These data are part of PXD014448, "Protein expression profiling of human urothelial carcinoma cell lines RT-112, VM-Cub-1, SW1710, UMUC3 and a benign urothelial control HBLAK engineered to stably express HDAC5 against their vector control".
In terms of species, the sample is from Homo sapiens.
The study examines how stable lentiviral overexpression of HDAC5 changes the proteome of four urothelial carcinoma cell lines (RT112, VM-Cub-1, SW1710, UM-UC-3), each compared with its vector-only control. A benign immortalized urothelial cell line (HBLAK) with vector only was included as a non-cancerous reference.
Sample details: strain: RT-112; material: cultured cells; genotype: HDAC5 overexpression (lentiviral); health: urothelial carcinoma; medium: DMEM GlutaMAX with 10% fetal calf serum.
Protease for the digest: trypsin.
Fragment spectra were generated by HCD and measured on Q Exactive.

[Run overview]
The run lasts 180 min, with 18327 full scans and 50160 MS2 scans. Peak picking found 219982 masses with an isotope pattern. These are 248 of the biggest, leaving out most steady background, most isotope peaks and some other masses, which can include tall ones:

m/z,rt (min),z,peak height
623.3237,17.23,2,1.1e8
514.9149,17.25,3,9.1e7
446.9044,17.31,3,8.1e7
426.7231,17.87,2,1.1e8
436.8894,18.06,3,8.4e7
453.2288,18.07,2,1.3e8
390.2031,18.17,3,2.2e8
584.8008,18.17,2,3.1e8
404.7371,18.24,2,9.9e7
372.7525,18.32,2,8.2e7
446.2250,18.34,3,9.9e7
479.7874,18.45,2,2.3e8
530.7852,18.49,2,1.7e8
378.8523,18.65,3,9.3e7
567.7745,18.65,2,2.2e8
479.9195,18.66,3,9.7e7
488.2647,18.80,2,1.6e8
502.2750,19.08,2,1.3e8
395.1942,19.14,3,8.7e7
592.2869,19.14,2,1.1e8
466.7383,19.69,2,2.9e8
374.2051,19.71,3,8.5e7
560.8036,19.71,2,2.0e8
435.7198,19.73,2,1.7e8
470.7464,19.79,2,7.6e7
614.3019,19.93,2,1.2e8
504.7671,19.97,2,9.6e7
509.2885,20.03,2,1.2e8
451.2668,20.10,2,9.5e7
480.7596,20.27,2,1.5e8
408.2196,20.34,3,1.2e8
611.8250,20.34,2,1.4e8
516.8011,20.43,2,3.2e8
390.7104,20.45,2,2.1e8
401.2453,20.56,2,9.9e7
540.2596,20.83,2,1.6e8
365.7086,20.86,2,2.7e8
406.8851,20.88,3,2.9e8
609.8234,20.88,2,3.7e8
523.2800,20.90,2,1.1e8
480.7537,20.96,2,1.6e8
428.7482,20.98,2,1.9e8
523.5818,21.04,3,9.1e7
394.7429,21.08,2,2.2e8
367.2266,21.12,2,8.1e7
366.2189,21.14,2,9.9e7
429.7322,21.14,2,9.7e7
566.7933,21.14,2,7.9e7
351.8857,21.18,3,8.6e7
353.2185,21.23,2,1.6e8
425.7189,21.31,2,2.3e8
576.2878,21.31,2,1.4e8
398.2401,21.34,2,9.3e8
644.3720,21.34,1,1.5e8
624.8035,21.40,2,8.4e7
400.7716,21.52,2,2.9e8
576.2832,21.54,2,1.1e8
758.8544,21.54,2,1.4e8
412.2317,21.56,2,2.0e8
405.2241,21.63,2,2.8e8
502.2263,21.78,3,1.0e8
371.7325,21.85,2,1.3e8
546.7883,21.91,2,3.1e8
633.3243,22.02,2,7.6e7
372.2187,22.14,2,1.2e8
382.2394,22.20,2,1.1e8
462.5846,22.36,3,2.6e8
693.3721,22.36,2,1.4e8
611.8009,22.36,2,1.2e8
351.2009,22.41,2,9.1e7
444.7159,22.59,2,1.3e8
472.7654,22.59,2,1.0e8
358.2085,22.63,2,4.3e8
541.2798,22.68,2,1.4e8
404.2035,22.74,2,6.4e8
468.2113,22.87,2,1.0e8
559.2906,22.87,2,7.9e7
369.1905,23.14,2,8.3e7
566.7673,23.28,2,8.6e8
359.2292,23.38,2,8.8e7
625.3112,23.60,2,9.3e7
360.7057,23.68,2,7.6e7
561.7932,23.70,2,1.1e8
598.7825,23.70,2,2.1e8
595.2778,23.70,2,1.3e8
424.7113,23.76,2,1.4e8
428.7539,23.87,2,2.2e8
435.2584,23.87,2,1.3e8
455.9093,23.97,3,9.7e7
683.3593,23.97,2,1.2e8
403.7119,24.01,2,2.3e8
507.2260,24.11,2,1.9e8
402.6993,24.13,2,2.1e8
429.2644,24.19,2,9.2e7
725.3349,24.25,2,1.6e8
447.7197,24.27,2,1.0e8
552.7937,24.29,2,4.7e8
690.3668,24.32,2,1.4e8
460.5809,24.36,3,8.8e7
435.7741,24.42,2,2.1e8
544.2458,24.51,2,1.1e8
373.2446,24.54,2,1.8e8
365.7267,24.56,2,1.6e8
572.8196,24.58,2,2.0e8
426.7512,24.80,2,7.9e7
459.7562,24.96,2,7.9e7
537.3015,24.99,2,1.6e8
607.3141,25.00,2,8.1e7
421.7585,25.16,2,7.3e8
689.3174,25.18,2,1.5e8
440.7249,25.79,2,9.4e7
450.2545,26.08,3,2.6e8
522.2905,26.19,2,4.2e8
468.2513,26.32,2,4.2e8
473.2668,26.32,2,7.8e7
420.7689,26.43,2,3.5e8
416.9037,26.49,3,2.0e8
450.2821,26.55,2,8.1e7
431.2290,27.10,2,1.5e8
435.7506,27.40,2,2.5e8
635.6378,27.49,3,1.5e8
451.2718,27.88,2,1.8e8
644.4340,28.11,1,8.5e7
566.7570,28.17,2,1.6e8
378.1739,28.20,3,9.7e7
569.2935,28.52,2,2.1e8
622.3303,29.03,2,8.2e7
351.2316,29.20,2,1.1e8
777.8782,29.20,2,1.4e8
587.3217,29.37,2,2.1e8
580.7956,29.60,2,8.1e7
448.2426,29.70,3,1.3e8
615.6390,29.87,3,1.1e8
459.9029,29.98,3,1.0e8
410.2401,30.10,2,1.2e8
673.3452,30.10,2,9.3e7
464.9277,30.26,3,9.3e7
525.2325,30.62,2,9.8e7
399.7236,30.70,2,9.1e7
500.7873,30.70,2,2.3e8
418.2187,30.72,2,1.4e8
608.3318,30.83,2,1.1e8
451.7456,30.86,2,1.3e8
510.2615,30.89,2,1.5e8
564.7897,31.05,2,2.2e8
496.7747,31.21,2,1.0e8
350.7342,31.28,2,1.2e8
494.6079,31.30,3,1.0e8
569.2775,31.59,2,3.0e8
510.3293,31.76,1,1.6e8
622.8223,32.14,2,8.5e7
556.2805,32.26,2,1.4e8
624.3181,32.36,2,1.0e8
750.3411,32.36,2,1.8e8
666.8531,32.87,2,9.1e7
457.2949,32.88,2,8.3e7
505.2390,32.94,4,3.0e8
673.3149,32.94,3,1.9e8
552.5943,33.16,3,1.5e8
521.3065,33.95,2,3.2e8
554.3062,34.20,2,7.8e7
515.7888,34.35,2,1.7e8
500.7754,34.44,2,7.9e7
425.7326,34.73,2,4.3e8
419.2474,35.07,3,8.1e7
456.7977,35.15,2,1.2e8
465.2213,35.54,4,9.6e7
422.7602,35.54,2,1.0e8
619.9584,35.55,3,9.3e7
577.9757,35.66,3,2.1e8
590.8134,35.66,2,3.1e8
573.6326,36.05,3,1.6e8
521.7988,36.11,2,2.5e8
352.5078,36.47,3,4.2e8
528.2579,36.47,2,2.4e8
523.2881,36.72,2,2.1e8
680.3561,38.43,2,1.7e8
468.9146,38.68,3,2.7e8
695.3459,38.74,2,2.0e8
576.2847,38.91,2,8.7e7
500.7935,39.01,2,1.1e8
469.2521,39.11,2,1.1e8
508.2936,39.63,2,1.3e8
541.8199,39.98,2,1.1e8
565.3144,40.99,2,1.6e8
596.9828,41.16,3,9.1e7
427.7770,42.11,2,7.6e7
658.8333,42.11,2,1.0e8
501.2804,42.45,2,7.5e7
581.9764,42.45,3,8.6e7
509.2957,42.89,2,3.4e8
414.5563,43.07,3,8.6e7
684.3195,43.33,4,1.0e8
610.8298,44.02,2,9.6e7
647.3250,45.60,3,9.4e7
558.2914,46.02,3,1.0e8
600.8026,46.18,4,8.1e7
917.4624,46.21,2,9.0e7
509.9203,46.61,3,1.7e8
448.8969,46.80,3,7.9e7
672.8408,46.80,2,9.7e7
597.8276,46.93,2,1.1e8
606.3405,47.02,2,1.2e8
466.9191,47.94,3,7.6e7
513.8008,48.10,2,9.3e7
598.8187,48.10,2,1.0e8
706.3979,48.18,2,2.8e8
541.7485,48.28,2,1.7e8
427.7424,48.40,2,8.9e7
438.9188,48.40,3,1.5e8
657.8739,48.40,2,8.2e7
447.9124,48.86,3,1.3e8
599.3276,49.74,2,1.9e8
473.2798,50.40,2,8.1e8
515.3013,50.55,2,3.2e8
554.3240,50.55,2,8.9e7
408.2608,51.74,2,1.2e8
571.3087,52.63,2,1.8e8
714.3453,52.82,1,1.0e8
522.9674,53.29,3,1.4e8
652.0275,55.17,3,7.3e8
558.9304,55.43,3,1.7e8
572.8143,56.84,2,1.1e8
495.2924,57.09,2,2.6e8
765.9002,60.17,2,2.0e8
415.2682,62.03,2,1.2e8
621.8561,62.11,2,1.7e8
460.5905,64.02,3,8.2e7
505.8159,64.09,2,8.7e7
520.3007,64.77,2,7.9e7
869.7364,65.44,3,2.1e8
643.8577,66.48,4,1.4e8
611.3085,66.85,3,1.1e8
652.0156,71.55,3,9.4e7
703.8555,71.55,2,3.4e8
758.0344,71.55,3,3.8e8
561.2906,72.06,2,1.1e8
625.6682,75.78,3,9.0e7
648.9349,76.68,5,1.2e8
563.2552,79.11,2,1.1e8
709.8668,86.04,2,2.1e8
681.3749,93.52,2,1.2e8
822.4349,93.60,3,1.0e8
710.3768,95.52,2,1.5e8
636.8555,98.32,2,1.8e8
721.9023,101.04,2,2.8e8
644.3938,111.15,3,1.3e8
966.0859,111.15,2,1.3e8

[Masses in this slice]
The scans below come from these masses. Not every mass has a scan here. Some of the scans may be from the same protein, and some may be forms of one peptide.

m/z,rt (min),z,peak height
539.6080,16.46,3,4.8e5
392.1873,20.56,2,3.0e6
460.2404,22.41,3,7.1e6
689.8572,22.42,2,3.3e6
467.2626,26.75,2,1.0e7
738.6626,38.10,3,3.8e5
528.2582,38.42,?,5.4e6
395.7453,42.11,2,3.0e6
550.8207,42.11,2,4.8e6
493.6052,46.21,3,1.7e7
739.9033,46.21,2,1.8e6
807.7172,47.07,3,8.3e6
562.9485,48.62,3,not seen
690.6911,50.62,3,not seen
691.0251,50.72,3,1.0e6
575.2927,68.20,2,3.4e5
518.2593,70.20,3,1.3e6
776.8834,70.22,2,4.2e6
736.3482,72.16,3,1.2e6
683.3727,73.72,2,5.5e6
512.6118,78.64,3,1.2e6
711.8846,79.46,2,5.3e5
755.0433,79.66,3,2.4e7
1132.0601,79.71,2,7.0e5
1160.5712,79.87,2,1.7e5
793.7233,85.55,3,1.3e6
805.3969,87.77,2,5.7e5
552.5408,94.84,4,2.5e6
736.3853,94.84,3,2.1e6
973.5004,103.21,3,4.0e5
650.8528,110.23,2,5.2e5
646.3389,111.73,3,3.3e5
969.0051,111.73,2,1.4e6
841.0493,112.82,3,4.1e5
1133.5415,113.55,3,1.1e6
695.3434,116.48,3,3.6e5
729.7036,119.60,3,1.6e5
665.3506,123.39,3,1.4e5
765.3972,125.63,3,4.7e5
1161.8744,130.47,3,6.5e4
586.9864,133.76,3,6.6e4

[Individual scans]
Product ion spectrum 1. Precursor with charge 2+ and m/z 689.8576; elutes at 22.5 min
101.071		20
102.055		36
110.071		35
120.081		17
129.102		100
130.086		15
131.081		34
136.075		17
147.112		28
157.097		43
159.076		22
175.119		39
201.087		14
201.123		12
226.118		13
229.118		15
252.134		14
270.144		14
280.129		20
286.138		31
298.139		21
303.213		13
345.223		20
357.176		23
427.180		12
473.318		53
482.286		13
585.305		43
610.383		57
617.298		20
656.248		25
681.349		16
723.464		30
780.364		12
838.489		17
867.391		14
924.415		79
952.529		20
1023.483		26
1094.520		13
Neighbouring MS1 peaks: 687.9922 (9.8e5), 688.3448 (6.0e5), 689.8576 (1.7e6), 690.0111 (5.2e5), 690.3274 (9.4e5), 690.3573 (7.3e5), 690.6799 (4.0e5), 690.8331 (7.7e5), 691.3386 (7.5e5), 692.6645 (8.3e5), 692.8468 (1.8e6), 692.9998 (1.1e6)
Rank 1: [-17.0265]-QSVENDIHGLRK 99%
Peak labels: y1 147.112; y2 303.213; y4 473.318; y5 610.383; y6 723.464; y7 838.489; y8 952.529; b3 298.139; b4 427.180; b6 656.248; y1-18 129.102; y1-17 130.086; b3-18 280.129; a3 270.144; precursor-17^2+ 681.349; immonium Q 101.071; immonium E 102.055; immonium H 110.071

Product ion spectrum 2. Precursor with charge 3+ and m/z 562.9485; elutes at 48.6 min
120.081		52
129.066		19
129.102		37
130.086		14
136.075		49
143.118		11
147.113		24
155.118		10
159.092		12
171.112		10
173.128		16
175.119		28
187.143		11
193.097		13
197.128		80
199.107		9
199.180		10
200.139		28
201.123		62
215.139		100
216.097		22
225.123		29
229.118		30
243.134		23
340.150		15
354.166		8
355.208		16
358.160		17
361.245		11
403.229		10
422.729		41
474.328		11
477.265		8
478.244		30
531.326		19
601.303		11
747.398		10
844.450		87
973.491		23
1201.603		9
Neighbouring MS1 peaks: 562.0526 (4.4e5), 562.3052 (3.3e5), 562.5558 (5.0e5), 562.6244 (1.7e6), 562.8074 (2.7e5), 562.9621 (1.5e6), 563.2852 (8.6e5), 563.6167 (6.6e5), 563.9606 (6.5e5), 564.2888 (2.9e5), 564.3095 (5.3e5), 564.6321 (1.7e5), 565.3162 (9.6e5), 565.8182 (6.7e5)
Rank 1: ISQLGYSC[+57.0215]FYIHAK 60% or none of these 40%
Peak labels: y1 147.113; y3 355.208; b2 201.123; y1-18 129.102; y1-17 130.086; y2-18 200.139; a2 173.128; immonium F 120.081; immonium Y 136.075
Looks chimeric with: EIEIDIEPTDKVER [z=3] - y1 175.119; b2 243.134; y3 403.229; y4 531.326; y6 747.398; y7 844.450; y8 973.491; y10 1201.603

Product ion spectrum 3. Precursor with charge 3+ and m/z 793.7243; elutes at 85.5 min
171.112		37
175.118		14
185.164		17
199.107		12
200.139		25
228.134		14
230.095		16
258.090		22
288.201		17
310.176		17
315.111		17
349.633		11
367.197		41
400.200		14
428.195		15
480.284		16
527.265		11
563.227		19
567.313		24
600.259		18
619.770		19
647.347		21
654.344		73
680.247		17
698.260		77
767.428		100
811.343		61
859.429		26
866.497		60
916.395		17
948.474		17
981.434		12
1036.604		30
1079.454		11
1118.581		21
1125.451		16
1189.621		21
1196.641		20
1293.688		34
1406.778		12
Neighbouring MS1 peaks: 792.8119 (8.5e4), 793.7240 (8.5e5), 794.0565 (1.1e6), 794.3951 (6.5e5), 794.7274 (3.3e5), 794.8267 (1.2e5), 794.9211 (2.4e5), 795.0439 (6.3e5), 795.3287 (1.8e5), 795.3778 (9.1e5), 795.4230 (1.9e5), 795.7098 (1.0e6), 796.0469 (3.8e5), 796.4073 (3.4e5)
Rank 1: [+57.0215]-AVPTGDMEDLPC[+57.0215]GLVLSSIGYK 50% or AVPTGDM[+57.0215]EDLPC[+57.0215]GLVLSSIGYK 5% or none of these 45%
Positional isomers that this scan does not fully resolve.
Peak labels (best match): y2 310.176; y3 367.197; y4 480.284; y5 567.313; y6 654.344; y7 767.428; y8 866.497; y10 1036.604; y11 1196.641; y12 1293.688; y12^2+ 647.347; y13 1406.778; b2 228.134; a2 200.139; GL internal 171.112; PT internal 199.107; PC[+57.0215]-28 internal 230.095; PC[+57.0215] internal 258.090; PC[+57.0215]G internal 315.111; LPC[+57.0215]G internal 428.195; PC[+57.0215]GLV internal 527.265

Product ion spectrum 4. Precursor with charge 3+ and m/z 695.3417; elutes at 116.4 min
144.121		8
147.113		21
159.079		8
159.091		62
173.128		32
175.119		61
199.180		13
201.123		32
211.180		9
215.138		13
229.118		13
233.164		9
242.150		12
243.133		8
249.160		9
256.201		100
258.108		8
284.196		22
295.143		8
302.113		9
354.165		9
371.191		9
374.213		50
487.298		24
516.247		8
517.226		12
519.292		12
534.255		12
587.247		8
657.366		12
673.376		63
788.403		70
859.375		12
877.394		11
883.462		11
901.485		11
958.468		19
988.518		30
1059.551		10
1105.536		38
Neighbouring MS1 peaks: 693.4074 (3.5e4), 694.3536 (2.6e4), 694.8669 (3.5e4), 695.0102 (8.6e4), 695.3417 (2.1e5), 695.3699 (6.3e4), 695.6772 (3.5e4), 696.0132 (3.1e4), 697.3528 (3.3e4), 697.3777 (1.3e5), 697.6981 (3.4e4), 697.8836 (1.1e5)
Rank 1: QELYVEDFASIDWLAQR selected as M+1 99%
Peak labels: y1 175.119; y3 374.213; y4 487.298; y5 673.376; y6 788.403; y7 901.485; y8 988.518; y9 1059.551; b2 258.108; b3 371.191; b4 534.255; b7 877.394; b3-17 354.165; b4-18 516.247; b4-17 517.226; b7-18 859.375; SI-28 internal 173.128; SI internal 201.123; EL-28 internal 215.138; VE internal 229.118; EL internal 243.133; DW internal 302.113; immonium W 159.091

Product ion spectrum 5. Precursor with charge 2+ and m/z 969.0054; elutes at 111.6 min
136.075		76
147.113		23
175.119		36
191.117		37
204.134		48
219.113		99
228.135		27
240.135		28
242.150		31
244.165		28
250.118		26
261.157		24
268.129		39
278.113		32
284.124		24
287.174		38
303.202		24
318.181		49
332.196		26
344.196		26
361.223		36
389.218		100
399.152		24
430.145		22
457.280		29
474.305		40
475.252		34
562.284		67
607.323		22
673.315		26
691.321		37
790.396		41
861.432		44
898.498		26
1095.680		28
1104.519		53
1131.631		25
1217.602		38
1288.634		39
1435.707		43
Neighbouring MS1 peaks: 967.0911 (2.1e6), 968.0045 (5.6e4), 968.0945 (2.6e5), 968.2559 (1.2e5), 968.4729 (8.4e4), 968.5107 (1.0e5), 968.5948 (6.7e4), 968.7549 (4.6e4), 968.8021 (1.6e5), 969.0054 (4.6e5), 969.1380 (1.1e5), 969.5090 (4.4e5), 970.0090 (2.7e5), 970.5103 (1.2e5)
Rank 1: FALGIFAINEAVESGDVGK 99%
Peak labels: y1 147.113; y2 204.134; y3 303.202; y5 475.252; y6 562.284; y7 691.321; y8 790.396; y9 861.432; y11 1104.519; y12 1217.602; y13 1288.634; y14 1435.707; b2 219.113; b3 332.196; b4 389.218; y7-18 673.315; a2 191.117; a4 361.223; IN internal 228.135; ALG internal 242.150; IF internal 261.157; GIF internal 318.181

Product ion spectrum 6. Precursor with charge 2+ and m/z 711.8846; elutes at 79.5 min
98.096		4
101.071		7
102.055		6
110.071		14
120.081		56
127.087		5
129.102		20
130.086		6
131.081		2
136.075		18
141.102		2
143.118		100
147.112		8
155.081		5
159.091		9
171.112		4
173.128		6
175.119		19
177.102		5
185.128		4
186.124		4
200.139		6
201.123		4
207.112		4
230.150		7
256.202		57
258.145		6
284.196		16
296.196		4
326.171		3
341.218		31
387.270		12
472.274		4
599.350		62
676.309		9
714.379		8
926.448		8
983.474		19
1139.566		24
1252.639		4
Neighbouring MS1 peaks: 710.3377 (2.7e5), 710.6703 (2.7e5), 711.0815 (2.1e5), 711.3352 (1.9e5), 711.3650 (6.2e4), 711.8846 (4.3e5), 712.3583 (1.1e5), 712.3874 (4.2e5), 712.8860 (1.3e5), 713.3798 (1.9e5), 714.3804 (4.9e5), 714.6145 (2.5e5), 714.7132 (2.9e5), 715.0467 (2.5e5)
Rank 1: [+57.0215]-ILGVGPDDPDLVR 85% or none of these 15%
Peak labels: y1 175.119; y3 387.270; y5 599.350; y6 714.379; y8 926.448; y9 983.474; y11 1139.566; y12 1252.639; b1 171.112; b2 284.196; b3 341.218; a1 143.118; a2 256.202; GP-28 internal 127.087; GP internal 155.081; PDL internal 326.171

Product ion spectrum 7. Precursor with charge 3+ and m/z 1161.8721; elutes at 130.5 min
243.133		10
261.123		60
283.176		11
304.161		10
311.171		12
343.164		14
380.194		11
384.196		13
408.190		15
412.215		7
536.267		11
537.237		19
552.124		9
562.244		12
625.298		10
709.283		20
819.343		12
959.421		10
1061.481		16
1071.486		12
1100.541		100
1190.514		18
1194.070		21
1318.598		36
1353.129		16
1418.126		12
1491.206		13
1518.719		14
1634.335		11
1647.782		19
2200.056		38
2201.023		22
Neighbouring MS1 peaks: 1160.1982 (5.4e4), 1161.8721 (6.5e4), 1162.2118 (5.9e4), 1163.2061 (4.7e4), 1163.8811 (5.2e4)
Rank 1: ELPYFEGDFWPNVLEESIKELEQEEEER 90%
Peak labels: y2 304.161; y4 562.244; y6 819.343; y8 1061.481; y9 1190.514; y10 1318.598; y12 1518.719; y13 1647.782; y18 2200.056; y18^2+ 1100.541; y22^2+ 1353.129; y24^2+ 1491.206; b2 243.133; PY internal 261.123; PNV internal 311.171; PYF internal 408.190; PYFE internal 537.237; PYFEGD internal 709.283

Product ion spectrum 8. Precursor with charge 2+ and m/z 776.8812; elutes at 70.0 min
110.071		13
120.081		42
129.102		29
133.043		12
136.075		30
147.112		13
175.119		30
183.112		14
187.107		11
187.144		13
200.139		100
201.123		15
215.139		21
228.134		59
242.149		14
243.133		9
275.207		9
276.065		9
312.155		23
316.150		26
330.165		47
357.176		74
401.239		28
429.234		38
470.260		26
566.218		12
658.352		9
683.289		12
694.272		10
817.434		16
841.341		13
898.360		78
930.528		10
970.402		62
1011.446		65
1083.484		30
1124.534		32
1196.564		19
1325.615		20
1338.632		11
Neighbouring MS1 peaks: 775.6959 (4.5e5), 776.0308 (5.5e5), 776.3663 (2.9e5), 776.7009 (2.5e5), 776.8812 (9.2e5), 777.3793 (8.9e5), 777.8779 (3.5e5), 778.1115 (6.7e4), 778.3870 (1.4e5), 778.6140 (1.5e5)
Rank 1: ITDVIIGFQAC[+57.0215]C[+57.0215]R 99%
Peak labels: y1 175.119; y4 566.218; y5 694.272; y6 841.341; y7 898.360; y8 1011.446; y9 1124.534; y11 1338.632; b2 215.139; b3 330.165; b4 429.234; b3-18 312.155; a2 187.144; a4 401.239; TDV internal 316.150; immonium F 120.081; immonium C(cam) 133.043

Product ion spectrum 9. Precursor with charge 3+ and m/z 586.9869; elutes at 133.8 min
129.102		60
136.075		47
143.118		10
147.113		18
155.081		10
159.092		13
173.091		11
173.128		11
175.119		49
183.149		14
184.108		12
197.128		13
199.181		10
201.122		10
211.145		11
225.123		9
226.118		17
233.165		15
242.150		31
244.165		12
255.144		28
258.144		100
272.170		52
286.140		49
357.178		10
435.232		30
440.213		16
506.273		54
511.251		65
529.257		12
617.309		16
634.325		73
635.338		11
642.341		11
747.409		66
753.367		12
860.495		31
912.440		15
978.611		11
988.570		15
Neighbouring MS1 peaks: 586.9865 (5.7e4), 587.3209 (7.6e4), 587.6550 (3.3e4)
Rank 1: [+57.0215]-DLATALEQLLQAYPR 70% or none of these 30%
Peak labels: y1 175.119; y2 272.170; y3 435.232; y4 506.273; y5 634.325; y6 747.409; y7 860.495; y8 988.570; b2 286.140; b3 357.178; b5 529.257; b6 642.341; y2-17 255.144; y5-17 617.309; b4-18 440.213; b5-18 511.251; b7-18 753.367; a2 258.144; AT-18 internal 155.081; AT internal 173.091; QL internal 242.150; immonium Y 136.075

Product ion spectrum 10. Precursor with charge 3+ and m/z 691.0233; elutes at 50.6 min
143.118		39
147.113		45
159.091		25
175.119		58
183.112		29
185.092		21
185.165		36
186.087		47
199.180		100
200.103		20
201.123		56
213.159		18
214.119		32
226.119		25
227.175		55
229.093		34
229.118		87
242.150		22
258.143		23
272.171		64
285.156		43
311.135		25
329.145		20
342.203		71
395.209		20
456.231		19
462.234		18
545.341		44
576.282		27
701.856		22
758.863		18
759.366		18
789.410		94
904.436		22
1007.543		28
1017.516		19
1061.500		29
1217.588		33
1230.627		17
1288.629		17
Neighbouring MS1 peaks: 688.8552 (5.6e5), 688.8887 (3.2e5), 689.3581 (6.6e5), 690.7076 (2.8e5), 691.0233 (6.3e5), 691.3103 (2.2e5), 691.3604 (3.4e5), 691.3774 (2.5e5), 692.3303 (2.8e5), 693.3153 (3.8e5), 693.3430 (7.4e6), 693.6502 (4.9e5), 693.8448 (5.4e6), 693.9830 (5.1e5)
Rank 1: LDILVNNAGVNNEKNWEK selected as M+1 85% or none of these 15%
Peak labels: y1 147.113; y3 462.234; y4 576.282; y8 1061.500; y10 1217.588; y11 1288.629; y13^2+ 758.863; b2 229.118; b3 342.203; y2-18 258.143; a2 201.123; immonium W 159.091; y13^2+ iso1 759.366

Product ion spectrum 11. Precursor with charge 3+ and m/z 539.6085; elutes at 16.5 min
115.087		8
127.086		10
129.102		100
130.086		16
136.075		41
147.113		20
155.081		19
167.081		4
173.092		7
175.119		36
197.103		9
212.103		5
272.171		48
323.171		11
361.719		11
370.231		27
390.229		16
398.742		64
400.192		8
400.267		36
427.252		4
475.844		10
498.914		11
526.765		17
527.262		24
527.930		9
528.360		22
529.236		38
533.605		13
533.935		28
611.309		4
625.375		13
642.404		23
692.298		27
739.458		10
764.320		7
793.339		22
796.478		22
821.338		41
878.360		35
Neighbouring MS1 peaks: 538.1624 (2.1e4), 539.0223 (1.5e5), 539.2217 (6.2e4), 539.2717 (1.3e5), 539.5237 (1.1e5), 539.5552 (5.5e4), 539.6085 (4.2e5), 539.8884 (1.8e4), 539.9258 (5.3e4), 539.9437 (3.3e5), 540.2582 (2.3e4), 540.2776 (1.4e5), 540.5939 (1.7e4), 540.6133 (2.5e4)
Rank 1: [+57.0215]-GREEYEGPNKKPR 60% or GRE[+57.0215]EYEGPNKKPR 10% or none of these 30%
Positional isomers that this scan does not fully resolve.
Peak labels (best match): y1 175.119; y2 272.171; y3 400.267; y4 528.360; y5 642.404; y6 739.458; y6^2+ 370.231; y7 796.478; y7^2+ 398.742; b3 400.192; b4 529.236; b5 692.298; b6 821.338; b7 878.360; y5-17 625.375; y6-17^2+ 361.719; y7-17^2+ 390.229; precursor-18^3+ 533.605; precursor-17^3+ 533.935; GP-28 internal 127.086; GP internal 155.081; PN internal 212.103; immonium Y 136.075

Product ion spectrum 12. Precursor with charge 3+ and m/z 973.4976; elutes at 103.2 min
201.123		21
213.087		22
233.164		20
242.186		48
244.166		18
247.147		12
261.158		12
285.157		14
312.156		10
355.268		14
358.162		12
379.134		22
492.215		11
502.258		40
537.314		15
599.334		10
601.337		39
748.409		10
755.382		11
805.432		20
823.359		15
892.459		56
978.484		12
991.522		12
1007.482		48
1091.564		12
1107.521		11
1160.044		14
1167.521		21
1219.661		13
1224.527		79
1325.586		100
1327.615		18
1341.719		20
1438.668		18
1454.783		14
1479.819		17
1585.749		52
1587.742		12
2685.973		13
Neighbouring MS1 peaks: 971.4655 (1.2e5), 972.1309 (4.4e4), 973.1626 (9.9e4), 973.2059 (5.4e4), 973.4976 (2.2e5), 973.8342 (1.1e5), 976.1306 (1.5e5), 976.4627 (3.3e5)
Rank 1: LKIEDITDKYIFITGC[+57.0215]DSGFGNLAAR selected as M+1 98%
Peak labels: y6 601.337; y7 748.409; y8 805.432; y9 892.459; y10 1007.482; y11 1167.521; y12 1224.527; y13 1325.586; y14 1438.668; y15 1585.749; b2 242.186; b3 355.268; b5 599.334; b10 1219.661; b12 1479.819; IF-28 internal 233.164; IF internal 261.158; GNL internal 285.157; IED internal 358.162

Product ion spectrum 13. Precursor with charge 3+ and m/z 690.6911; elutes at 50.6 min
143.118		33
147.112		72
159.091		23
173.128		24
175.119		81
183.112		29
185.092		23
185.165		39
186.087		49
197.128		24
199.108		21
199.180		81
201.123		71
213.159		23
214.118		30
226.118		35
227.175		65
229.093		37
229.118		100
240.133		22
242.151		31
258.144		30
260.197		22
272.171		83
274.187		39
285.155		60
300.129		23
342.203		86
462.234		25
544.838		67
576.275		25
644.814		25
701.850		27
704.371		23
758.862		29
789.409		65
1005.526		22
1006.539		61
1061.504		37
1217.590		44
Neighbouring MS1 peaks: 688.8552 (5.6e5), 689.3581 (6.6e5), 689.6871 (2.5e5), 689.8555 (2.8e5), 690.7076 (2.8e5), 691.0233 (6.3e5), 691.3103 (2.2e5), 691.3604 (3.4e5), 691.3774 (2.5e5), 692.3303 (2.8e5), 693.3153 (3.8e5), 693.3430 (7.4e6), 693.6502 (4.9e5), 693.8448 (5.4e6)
Rank 1: LDILVNNAGVNNEKNWEK 99%
Peak labels: y1 147.112; y3 462.234; y4 576.275; y5 704.371; y8 1061.504; y10 1217.590; y11^2+ 644.814; y13^2+ 758.862; b2 229.118; b3 342.203; y2-18 258.144; a2 201.123; NNA internal 300.129; immonium W 159.091

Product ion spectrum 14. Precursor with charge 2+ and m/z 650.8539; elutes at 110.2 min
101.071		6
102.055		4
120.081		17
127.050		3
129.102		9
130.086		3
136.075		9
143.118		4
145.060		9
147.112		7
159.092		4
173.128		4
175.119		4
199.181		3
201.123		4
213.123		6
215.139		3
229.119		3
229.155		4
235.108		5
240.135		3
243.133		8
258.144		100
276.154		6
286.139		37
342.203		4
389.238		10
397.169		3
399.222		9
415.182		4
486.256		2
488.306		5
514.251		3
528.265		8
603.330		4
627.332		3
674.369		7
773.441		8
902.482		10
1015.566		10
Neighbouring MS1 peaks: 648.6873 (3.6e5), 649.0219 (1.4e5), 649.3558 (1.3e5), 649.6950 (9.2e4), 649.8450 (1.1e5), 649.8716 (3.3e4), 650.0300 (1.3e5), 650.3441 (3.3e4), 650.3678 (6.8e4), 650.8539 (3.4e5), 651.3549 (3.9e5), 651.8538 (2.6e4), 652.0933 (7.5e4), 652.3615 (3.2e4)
Rank 1: GDLLEVKDGNLK 90%
Peak labels: y1 147.112; y7 773.441; y8 902.482; y9 1015.566; b3 286.139; b4 399.222; b5 528.265; b6 627.332; y1-18 129.102; y1-17 130.086; a2 145.060; a3 258.144; DL-28 internal 201.123; LE-28 internal 215.139; DL internal 229.119; LE internal 243.133; DLL internal 342.203; immonium E 102.055

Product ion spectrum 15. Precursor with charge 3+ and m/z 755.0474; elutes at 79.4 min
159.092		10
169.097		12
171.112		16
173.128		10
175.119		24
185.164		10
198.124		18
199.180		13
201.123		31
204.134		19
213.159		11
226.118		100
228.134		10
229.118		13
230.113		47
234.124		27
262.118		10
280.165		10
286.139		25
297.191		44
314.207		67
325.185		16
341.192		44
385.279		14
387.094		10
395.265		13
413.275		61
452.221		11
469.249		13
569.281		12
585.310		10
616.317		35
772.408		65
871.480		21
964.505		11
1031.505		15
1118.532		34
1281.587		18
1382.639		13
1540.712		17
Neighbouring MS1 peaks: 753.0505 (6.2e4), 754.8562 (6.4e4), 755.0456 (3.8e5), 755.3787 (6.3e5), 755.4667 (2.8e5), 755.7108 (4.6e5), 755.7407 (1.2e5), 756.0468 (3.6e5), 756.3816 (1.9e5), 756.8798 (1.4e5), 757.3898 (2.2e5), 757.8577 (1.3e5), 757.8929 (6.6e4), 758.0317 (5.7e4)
Rank 1: GPAVGIDLGTTYSC[+57.0215]VGVFQHGK 99%
Peak labels: y2 204.134; y3 341.192; y4 469.249; y5 616.317; y7 772.408; y8 871.480; y9 1031.505; y10 1118.532; y11 1281.587; y12 1382.639; y14 1540.712; b3 226.118; b4 325.185; y4-17 452.221; b11-18 964.505; a3 198.124; a4 297.191; PA internal 169.097; AV internal 171.112; ID-28 internal 201.123; AVG internal 228.134; ID internal 229.118; GID internal 286.139

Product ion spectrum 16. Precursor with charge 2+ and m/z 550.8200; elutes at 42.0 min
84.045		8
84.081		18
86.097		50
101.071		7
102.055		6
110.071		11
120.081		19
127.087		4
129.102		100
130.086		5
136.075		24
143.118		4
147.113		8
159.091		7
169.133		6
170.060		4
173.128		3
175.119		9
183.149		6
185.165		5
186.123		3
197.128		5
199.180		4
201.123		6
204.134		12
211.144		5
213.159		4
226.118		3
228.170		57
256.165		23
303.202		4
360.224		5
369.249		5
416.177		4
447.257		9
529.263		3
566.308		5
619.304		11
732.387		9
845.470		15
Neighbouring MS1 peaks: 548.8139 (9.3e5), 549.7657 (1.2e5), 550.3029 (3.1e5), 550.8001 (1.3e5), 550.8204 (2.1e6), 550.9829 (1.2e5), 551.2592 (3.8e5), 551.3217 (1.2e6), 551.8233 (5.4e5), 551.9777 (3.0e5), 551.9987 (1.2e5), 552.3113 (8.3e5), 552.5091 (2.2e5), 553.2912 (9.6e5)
Rank 1: [+57.0215]-VVLIGDSGVGK 70% or none of these 30%
Peak labels: y1 147.113; y2 204.134; y3 303.202; y4 360.224; y5 447.257; y7 619.304; y8 732.387; y9 845.470; b2 256.165; b3 369.249; y1-17 130.086; y2-18 186.123; a1 129.102; a2 228.170; VL-28 internal 185.165; VL internal 213.159; immonium K-17 84.081; immonium L/I 86.097

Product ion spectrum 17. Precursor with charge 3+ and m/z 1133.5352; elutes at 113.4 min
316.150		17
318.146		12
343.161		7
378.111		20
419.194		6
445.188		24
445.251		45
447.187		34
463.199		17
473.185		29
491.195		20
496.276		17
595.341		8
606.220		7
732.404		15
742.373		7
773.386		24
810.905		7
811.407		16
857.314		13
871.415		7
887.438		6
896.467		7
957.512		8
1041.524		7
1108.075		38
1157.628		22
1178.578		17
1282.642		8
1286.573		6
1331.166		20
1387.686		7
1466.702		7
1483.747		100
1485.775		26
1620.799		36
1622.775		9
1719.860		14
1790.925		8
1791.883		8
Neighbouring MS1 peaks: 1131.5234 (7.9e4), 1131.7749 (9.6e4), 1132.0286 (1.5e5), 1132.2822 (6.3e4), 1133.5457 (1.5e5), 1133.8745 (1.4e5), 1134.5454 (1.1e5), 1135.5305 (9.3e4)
Rank 1: not identified

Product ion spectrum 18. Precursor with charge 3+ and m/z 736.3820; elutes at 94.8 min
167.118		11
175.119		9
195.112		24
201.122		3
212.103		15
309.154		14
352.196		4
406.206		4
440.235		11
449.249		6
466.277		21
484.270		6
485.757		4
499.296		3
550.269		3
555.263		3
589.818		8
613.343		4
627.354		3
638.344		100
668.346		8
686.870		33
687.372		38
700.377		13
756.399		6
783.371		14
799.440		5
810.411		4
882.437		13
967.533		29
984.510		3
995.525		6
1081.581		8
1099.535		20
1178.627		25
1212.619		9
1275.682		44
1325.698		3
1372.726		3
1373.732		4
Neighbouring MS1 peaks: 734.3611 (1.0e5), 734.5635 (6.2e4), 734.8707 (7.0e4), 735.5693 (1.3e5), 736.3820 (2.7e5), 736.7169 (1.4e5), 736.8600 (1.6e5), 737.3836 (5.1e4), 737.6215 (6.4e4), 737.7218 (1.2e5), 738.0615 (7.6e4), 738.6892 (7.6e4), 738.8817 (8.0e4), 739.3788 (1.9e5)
Rank 1: TRLQQELDDLLVDLDHQR 99%
Peak labels: y1 175.119; y3 440.235; y4 555.263; y5 668.346; y6 783.371; y7 882.437; y8 995.525; b4 499.296; b5 627.354; b6 756.399; b8 984.510; b9 1099.535; b9^2+ 550.269; b10 1212.619; b11 1325.698

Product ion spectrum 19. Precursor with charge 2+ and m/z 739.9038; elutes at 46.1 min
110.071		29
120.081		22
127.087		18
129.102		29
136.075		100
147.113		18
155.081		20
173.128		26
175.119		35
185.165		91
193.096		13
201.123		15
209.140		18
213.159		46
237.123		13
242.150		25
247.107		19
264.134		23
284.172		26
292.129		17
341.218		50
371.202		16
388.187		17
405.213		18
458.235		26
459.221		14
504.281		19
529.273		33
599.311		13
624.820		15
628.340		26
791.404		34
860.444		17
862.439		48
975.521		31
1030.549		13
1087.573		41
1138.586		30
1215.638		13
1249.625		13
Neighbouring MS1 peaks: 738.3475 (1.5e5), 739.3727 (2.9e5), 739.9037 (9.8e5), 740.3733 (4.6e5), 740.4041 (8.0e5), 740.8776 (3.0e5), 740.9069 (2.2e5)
Rank 1: VIQYLAYVASSHK 99%
Peak labels: y1 147.113; y2 284.172; y3 371.202; y4 458.235; y5 529.273; y6 628.340; y7 791.404; y8 862.439; y9 975.521; y10 1138.586; b2 213.159; b3 341.218; b4 504.281; y1-18 129.102; y11-17 1249.625; y11-18^2+ 624.820; a2 185.165; IQ internal 242.150; QY-28 internal 264.134; QY internal 292.129; IQY internal 405.213; immonium H 110.071; immonium Y 136.075

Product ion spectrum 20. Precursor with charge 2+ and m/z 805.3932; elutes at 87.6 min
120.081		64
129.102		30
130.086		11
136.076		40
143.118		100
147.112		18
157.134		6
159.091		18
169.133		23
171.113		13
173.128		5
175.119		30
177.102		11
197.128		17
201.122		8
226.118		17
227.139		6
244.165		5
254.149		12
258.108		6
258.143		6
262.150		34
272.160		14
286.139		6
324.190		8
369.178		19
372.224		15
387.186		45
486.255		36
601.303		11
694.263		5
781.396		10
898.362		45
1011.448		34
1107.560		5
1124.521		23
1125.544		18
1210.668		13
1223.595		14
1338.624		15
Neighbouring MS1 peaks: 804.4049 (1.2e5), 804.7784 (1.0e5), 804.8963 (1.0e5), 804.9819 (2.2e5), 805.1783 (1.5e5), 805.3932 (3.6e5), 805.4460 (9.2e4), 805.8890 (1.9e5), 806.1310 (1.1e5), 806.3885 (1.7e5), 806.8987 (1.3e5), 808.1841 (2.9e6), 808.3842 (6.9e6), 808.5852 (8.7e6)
Relative to scan 8, the neutral mass is about 57.02 Da heavier. The peaks in common include that scan's y1, y5, y7, y8, y9 and y11. Shifted by that mass: that scan's b2 to 272.160, b3 to 387.186, b4 to 486.255.
Rank 1: [+57.0215]-ITDVIIGFQAC[+57.0215]C[+57.0215]R 85% or none of these 15%
Peak labels: y1 175.119; y5 694.263; y7 898.362; y8 1011.448; y9 1124.521; y10 1223.595; y11 1338.624; b1 171.113; b2 272.160; b3 387.186; b4 486.255; b2-18 254.149; b3-18 369.178; a1 143.118; a2 244.165; immonium F 120.081

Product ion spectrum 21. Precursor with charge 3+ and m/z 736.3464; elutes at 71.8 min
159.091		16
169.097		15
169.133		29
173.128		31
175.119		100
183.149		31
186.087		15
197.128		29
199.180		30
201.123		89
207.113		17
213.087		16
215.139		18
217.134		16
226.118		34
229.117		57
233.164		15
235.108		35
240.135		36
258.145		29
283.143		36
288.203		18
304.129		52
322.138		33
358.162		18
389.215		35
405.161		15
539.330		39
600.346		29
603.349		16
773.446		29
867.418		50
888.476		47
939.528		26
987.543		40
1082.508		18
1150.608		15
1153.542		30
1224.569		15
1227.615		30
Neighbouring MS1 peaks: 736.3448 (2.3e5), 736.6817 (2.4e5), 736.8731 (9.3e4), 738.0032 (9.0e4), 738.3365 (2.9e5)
Rank 1: YAESLGQYAAASQSC[+57.0215]NFALR 90%
Peak labels: y1 175.119; y2 288.203; y7 867.418; y9 1082.508; y10 1153.542; y11 1224.569; b2 235.108; a2 207.113; SLG-18 internal 240.135; SLG internal 258.145

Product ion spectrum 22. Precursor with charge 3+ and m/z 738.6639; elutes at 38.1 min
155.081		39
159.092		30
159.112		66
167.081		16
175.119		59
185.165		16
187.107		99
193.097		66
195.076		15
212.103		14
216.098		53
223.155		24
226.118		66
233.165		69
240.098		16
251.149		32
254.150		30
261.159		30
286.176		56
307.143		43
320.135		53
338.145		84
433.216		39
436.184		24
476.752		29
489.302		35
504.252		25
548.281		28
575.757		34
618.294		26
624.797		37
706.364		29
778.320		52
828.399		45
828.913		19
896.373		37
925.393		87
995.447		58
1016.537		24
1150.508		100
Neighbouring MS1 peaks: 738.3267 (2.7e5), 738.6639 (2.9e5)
Rank 1: SVVIDC[+57.0215]SSSQPQFC[+57.0215]NAGSNR selected as M+1 90%
Peak labels: y1 175.119; y4 433.216; y5 504.252; y6 618.294; y7 778.320; y8 925.393; y10 1150.508; y10^2+ 575.757; b2 187.107; b3 286.176; a2 159.112; AGS internal 216.098

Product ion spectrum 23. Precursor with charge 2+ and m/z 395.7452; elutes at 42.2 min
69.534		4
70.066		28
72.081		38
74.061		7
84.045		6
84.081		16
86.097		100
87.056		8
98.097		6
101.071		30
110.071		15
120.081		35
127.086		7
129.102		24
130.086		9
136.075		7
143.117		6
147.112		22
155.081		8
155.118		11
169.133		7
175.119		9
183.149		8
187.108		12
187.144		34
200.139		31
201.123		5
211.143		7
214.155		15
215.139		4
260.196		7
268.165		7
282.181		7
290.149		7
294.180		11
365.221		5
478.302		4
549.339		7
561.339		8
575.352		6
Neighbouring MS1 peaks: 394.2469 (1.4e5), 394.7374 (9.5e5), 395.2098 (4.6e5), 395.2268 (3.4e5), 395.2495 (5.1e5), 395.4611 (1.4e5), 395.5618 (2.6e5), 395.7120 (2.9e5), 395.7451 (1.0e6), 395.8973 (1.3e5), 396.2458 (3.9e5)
Rank 1: [+57.0215]-ALAAFLK 75% or none of these 25%
Peak labels: y1 147.112; y2 260.196; y4 478.302; y5 549.339; y1-18 129.102; y1-17 130.086; a1 101.071; a2 214.155; AAF internal 290.149; immonium K-17 84.081; immonium L/I 86.097; immonium F 120.081

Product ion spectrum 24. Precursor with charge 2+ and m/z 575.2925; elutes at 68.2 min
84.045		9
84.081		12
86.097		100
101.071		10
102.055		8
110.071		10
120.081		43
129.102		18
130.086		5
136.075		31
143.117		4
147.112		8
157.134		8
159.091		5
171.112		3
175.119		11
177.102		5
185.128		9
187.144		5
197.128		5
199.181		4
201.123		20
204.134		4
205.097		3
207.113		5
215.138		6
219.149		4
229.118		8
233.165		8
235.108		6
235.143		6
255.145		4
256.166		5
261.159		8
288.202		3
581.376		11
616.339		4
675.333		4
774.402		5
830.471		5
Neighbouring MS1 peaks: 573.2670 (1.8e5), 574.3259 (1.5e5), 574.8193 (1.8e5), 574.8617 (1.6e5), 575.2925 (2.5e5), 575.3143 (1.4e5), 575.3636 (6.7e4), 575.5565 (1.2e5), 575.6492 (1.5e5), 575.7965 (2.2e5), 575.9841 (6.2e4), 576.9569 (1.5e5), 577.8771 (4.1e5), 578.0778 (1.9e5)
Rank 1: DLFVDIQDGK 90%
Peak labels: y1 147.112; y2 204.134; y6 675.333; y7 774.402; b2 229.118; y1-18 129.102; y1-17 130.086; a2 201.123; LF-28 internal 233.165; LF internal 261.159; immonium Q-17 84.045; immonium K-17 84.081; immonium L/I 86.097; immonium Q 101.071; immonium F 120.081

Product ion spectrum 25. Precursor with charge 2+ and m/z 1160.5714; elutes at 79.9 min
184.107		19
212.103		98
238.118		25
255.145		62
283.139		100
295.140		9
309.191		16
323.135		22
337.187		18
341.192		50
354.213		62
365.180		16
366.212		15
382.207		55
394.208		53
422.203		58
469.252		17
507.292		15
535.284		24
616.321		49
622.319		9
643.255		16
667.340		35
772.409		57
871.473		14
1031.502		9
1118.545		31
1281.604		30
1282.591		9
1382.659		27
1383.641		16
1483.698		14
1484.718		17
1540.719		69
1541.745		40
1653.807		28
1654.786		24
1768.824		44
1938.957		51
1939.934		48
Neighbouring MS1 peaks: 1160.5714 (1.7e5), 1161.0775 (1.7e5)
Rank 1: [+57.0215]-GPAVGIDLGTTYSC[+57.0215]VGVFQHGK 45% or none of these 55%
Peak labels: y3 341.192; y4 469.252; y5 616.321; y7 772.409; y8 871.473; y9 1031.502; y10 1118.545; y11 1281.604; y12 1382.659; y13 1483.698; y14 1540.719; y15 1653.807; y16 1768.824; y18 1938.957; b2 212.103; b3 283.139; b4 382.207; b7 667.340; a2 184.107; a3 255.145; a4 354.213

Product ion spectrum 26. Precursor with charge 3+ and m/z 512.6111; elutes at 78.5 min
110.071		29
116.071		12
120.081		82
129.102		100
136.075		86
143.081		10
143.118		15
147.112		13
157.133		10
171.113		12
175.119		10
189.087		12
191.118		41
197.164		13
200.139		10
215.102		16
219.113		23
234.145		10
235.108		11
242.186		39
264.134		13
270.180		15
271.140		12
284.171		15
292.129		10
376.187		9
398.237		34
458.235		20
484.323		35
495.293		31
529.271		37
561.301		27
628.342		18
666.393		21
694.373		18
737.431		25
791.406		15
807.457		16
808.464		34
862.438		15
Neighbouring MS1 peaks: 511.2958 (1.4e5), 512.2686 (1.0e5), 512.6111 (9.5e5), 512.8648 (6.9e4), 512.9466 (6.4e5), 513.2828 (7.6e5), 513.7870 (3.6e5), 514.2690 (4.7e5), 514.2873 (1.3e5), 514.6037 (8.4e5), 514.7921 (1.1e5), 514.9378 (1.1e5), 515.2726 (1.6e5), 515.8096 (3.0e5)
Against scan 19, this peptide measures about 57.02 Da heavier. The peaks in common include that scan's y1, y2, y4, y5, y6, y7 and y8. Shifted by that mass: that scan's b2 to 270.180, b3 to 398.237, b4 to 561.301.
Rank 1: [+57.0215]-VIQYLAYVASSHK 70% or none of these 30%
Peak labels: y1 147.112; y2 284.171; y4 458.235; y5 529.271; y6 628.342; y7 791.406; y8 862.438; b2 270.180; b3 398.237; b4 561.301; a1 129.102; a2 242.186; VA-28 internal 143.118; VA internal 171.113; AY internal 235.108; QY-28 internal 264.134; QY internal 292.129; immonium H 110.071; immonium Y 136.075

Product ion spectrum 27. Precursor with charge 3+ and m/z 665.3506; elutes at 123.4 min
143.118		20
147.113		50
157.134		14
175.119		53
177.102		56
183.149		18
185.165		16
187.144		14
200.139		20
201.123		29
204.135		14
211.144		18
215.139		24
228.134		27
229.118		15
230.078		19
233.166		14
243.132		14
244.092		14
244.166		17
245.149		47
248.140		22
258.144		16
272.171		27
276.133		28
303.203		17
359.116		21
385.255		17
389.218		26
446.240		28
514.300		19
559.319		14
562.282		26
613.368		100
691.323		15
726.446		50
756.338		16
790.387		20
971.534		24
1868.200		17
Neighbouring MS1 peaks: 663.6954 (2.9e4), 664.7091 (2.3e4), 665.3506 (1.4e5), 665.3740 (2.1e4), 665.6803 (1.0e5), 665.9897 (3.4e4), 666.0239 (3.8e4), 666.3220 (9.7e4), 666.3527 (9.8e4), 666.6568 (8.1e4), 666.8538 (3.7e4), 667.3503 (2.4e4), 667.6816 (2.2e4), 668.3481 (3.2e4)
Rank 1: [+57.0215]-FALGIFAINEAVESGDVGK 40% or none of these 60%
Peak labels: y1 147.113; y2 204.135; y3 303.203; y6 562.282; y7 691.323; y8 790.387; b2 276.133; b3 389.218; b4 446.240; b5 559.319; a1 177.102; a2 248.140

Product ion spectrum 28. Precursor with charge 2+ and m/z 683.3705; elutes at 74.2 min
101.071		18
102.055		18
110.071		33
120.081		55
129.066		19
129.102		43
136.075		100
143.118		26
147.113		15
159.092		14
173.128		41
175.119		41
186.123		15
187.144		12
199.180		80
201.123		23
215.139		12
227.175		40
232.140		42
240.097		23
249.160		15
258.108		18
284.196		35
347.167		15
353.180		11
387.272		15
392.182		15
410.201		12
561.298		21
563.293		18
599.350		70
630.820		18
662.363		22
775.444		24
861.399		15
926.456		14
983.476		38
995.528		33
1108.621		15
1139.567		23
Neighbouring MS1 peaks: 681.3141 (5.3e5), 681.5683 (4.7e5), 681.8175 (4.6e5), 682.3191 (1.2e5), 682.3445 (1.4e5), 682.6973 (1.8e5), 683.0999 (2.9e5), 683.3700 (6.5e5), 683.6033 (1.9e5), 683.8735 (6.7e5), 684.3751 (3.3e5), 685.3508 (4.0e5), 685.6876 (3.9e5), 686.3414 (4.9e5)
Against scan 6, this peptide measures about 57.03 Da lighter. Shared peaks include scan 6's y1, y3, y5, y8, y9 and y11. Shifted by that mass: scan 6's b3 to 284.196.
Rank 1: ILGVGPDDPDLVR 99%
Peak labels: y1 175.119; y3 387.272; y5 599.350; y8 926.456; y9 983.476; y11 1139.567; b2 227.175; b3 284.196; a2 199.180

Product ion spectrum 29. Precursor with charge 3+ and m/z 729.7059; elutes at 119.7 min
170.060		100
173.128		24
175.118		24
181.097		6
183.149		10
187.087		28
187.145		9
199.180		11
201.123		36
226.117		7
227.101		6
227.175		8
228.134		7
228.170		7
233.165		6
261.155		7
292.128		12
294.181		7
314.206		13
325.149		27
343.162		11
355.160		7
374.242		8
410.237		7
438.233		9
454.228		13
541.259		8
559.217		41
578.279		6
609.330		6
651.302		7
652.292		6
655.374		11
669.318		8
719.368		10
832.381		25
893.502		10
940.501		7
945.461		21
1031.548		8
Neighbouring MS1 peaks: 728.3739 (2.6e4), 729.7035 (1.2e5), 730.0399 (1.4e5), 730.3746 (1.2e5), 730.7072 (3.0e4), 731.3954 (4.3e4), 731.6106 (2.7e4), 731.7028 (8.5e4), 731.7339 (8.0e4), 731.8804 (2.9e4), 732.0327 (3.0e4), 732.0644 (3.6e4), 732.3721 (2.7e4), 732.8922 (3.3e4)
Rank 1: [+57.0215]-APEVSQYIYQVYDSILKN 70% or none of these 30%
Peak labels: y2 261.155; y3 374.242; b2 226.117; b3 355.160; b4 454.228; b5 541.259; b6 669.318; b7 832.381; b8 945.461; b6-18 651.302; b6-17 652.292; SIL internal 314.206

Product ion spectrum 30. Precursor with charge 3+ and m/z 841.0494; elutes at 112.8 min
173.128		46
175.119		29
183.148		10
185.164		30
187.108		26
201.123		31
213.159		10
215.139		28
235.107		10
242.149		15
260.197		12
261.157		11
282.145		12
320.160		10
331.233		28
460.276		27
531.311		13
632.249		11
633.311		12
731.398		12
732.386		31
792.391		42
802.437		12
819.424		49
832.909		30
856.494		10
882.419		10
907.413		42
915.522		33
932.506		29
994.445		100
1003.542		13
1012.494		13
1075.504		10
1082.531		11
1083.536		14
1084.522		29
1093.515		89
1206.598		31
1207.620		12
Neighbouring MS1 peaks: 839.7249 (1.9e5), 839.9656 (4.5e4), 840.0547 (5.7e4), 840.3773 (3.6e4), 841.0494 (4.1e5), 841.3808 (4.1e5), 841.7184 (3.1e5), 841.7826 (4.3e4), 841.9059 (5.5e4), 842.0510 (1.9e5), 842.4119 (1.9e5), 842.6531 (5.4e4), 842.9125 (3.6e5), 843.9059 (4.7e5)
Rank 1: GGFSFSTLDC[+57.0215]GWIVSDC[+57.0215]TAEALK 90%
Peak labels: y2 260.197; y3 331.233; y4 460.276; y5 531.311; y7 792.391; y8 907.413; y9 994.445; y10 1093.515; y11 1206.598; y10-18 1075.504

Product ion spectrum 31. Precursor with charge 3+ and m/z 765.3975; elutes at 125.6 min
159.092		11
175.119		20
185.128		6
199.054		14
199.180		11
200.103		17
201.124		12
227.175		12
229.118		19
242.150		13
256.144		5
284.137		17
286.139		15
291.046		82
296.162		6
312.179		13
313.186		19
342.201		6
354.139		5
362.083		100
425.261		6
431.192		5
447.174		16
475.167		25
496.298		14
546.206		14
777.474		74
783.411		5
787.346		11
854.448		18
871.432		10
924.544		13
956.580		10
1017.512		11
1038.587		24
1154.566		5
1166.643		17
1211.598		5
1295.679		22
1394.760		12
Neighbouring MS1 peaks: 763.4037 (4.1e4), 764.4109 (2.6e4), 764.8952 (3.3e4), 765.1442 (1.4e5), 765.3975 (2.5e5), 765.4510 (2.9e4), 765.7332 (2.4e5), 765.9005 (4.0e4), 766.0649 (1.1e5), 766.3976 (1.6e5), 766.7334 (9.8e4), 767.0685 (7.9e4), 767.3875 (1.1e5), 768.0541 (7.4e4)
Rank 1: C[+39.9949]M[+15.9949]ALAQLLVEQNFPAIAIHR 90%
Peak labels: y1 175.119; y2 312.179; y3 425.261; y4 496.298; y7 777.474; y8 924.544; y9 1038.587; y10 1166.643; y11 1295.679; y12 1394.760; b2 291.046; b3 362.083; b4 475.167; b5 546.206; b7 787.346; a4 447.174; AL internal 185.128; LL-28 internal 199.180; AQ internal 200.103; VE-28 internal 201.124; LL internal 227.175; VE internal 229.118; QL internal 242.150; LAQ internal 313.186; LVE internal 342.201

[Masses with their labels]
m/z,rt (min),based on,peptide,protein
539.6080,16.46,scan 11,[+57.0215]-GREEYEGPNKKPR (uncertain),"SFPQ, if the peptide is right"
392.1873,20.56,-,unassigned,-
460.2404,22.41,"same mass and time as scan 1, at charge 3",[-17.0265]-QSVENDIHGLRK,KRT18 (or a close relative)
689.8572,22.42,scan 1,[-17.0265]-QSVENDIHGLRK,KRT18 (or a close relative)
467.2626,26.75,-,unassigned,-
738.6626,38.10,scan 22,SVVIDC[+57.0215]SSSQPQFC[+57.0215]NAGSNR selected as M+1,C17orf75
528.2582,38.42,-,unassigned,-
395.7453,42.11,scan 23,[+57.0215]-ALAAFLK (uncertain),"RPS19, if the peptide is right"
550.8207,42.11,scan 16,[+57.0215]-VVLIGDSGVGK (uncertain),"RAB11B (or a close relative), if the peptide is right"
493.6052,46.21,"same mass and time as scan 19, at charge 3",VIQYLAYVASSHK,MYH9
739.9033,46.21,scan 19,VIQYLAYVASSHK,MYH9
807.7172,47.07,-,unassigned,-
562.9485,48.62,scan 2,ISQLGYSC[+57.0215]FYIHAK (uncertain),"DDX6, if the peptide is right"
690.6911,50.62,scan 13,LDILVNNAGVNNEKNWEK,HPGD
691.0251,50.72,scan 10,LDILVNNAGVNNEKNWEK selected as M+1,HPGD
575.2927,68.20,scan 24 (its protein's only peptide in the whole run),DLFVDIQDGK,CLMN (rests on one peptide)
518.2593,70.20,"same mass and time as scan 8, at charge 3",ITDVIIGFQAC[+57.0215]C[+57.0215]R,MYH9
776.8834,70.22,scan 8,ITDVIIGFQAC[+57.0215]C[+57.0215]R,MYH9
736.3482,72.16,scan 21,YAESLGQYAAASQSC[+57.0215]NFALR,NAA25
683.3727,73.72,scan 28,ILGVGPDDPDLVR,LSS
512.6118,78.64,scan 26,[+57.0215]-VIQYLAYVASSHK (uncertain),"MYH9, if the peptide is right"
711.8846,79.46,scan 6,[+57.0215]-ILGVGPDDPDLVR,LSS
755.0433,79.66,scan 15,GPAVGIDLGTTYSC[+57.0215]VGVFQHGK,HSPA8
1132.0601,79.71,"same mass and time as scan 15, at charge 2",GPAVGIDLGTTYSC[+57.0215]VGVFQHGK,HSPA8
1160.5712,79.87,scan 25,[+57.0215]-GPAVGIDLGTTYSC[+57.0215]VGVFQHGK (only a guess),"HSPA8, if the peptide is right"
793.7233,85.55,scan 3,[+57.0215]-AVPTGDMEDLPC[+57.0215]GLVLSSIGYK (uncertain),"FDXR, if the peptide is right"
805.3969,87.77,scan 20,[+57.0215]-ITDVIIGFQAC[+57.0215]C[+57.0215]R,MYH9
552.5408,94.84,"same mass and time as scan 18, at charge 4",TRLQQELDDLLVDLDHQR,MYH9
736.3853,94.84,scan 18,TRLQQELDDLLVDLDHQR,MYH9
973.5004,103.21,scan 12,LKIEDITDKYIFITGC[+57.0215]DSGFGNLAAR selected as M+1,DHRS9
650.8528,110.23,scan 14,GDLLEVKDGNLK,NAA25
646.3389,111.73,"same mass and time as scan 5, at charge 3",FALGIFAINEAVESGDVGK,IQGAP1
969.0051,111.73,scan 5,FALGIFAINEAVESGDVGK,IQGAP1
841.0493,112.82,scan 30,GGFSFSTLDC[+57.0215]GWIVSDC[+57.0215]TAEALK,LSS
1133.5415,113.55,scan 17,unassigned,-
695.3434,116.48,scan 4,QELYVEDFASIDWLAQR selected as M+1,LSS
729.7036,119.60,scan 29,[+57.0215]-APEVSQYIYQVYDSILKN (uncertain),"AP2B1, if the peptide is right"
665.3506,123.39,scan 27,[+57.0215]-FALGIFAINEAVESGDVGK (only a guess),"IQGAP1, if the peptide is right"
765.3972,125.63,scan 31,C[+39.9949]M[+15.9949]ALAQLLVEQNFPAIAIHR,DDX39A
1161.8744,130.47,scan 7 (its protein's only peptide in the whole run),ELPYFEGDFWPNVLEESIKELEQEEEER,EP300 (or a close relative) (rests on one peptide)
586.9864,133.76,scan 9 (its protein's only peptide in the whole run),[+57.0215]-DLATALEQLLQAYPR (uncertain),"BID, if the peptide is right (rests on one peptide)"

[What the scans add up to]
- Scans 4, 6, 28 and 30: 3 peptides of Lanosterol synthase (LSS, P48449). These scans cover residues 163-175, 261-277 and 440-462 of its 732 residues.
- Scans 8, 18, 19 and 20: 3 peptides of Myosin-9 (MYH9, P35579). These scans cover residues 187-199, 779-791 and 1416-1433 of its 1960 residues. Scan 26 may belong here too.
- Scans 14 and 21: 2 peptides of N-alpha-acetyltransferase 25, NatB auxiliary subunit (NAA25, Q14CX7). These scans cover residues 549-568 and 821-832 of its 972 residues.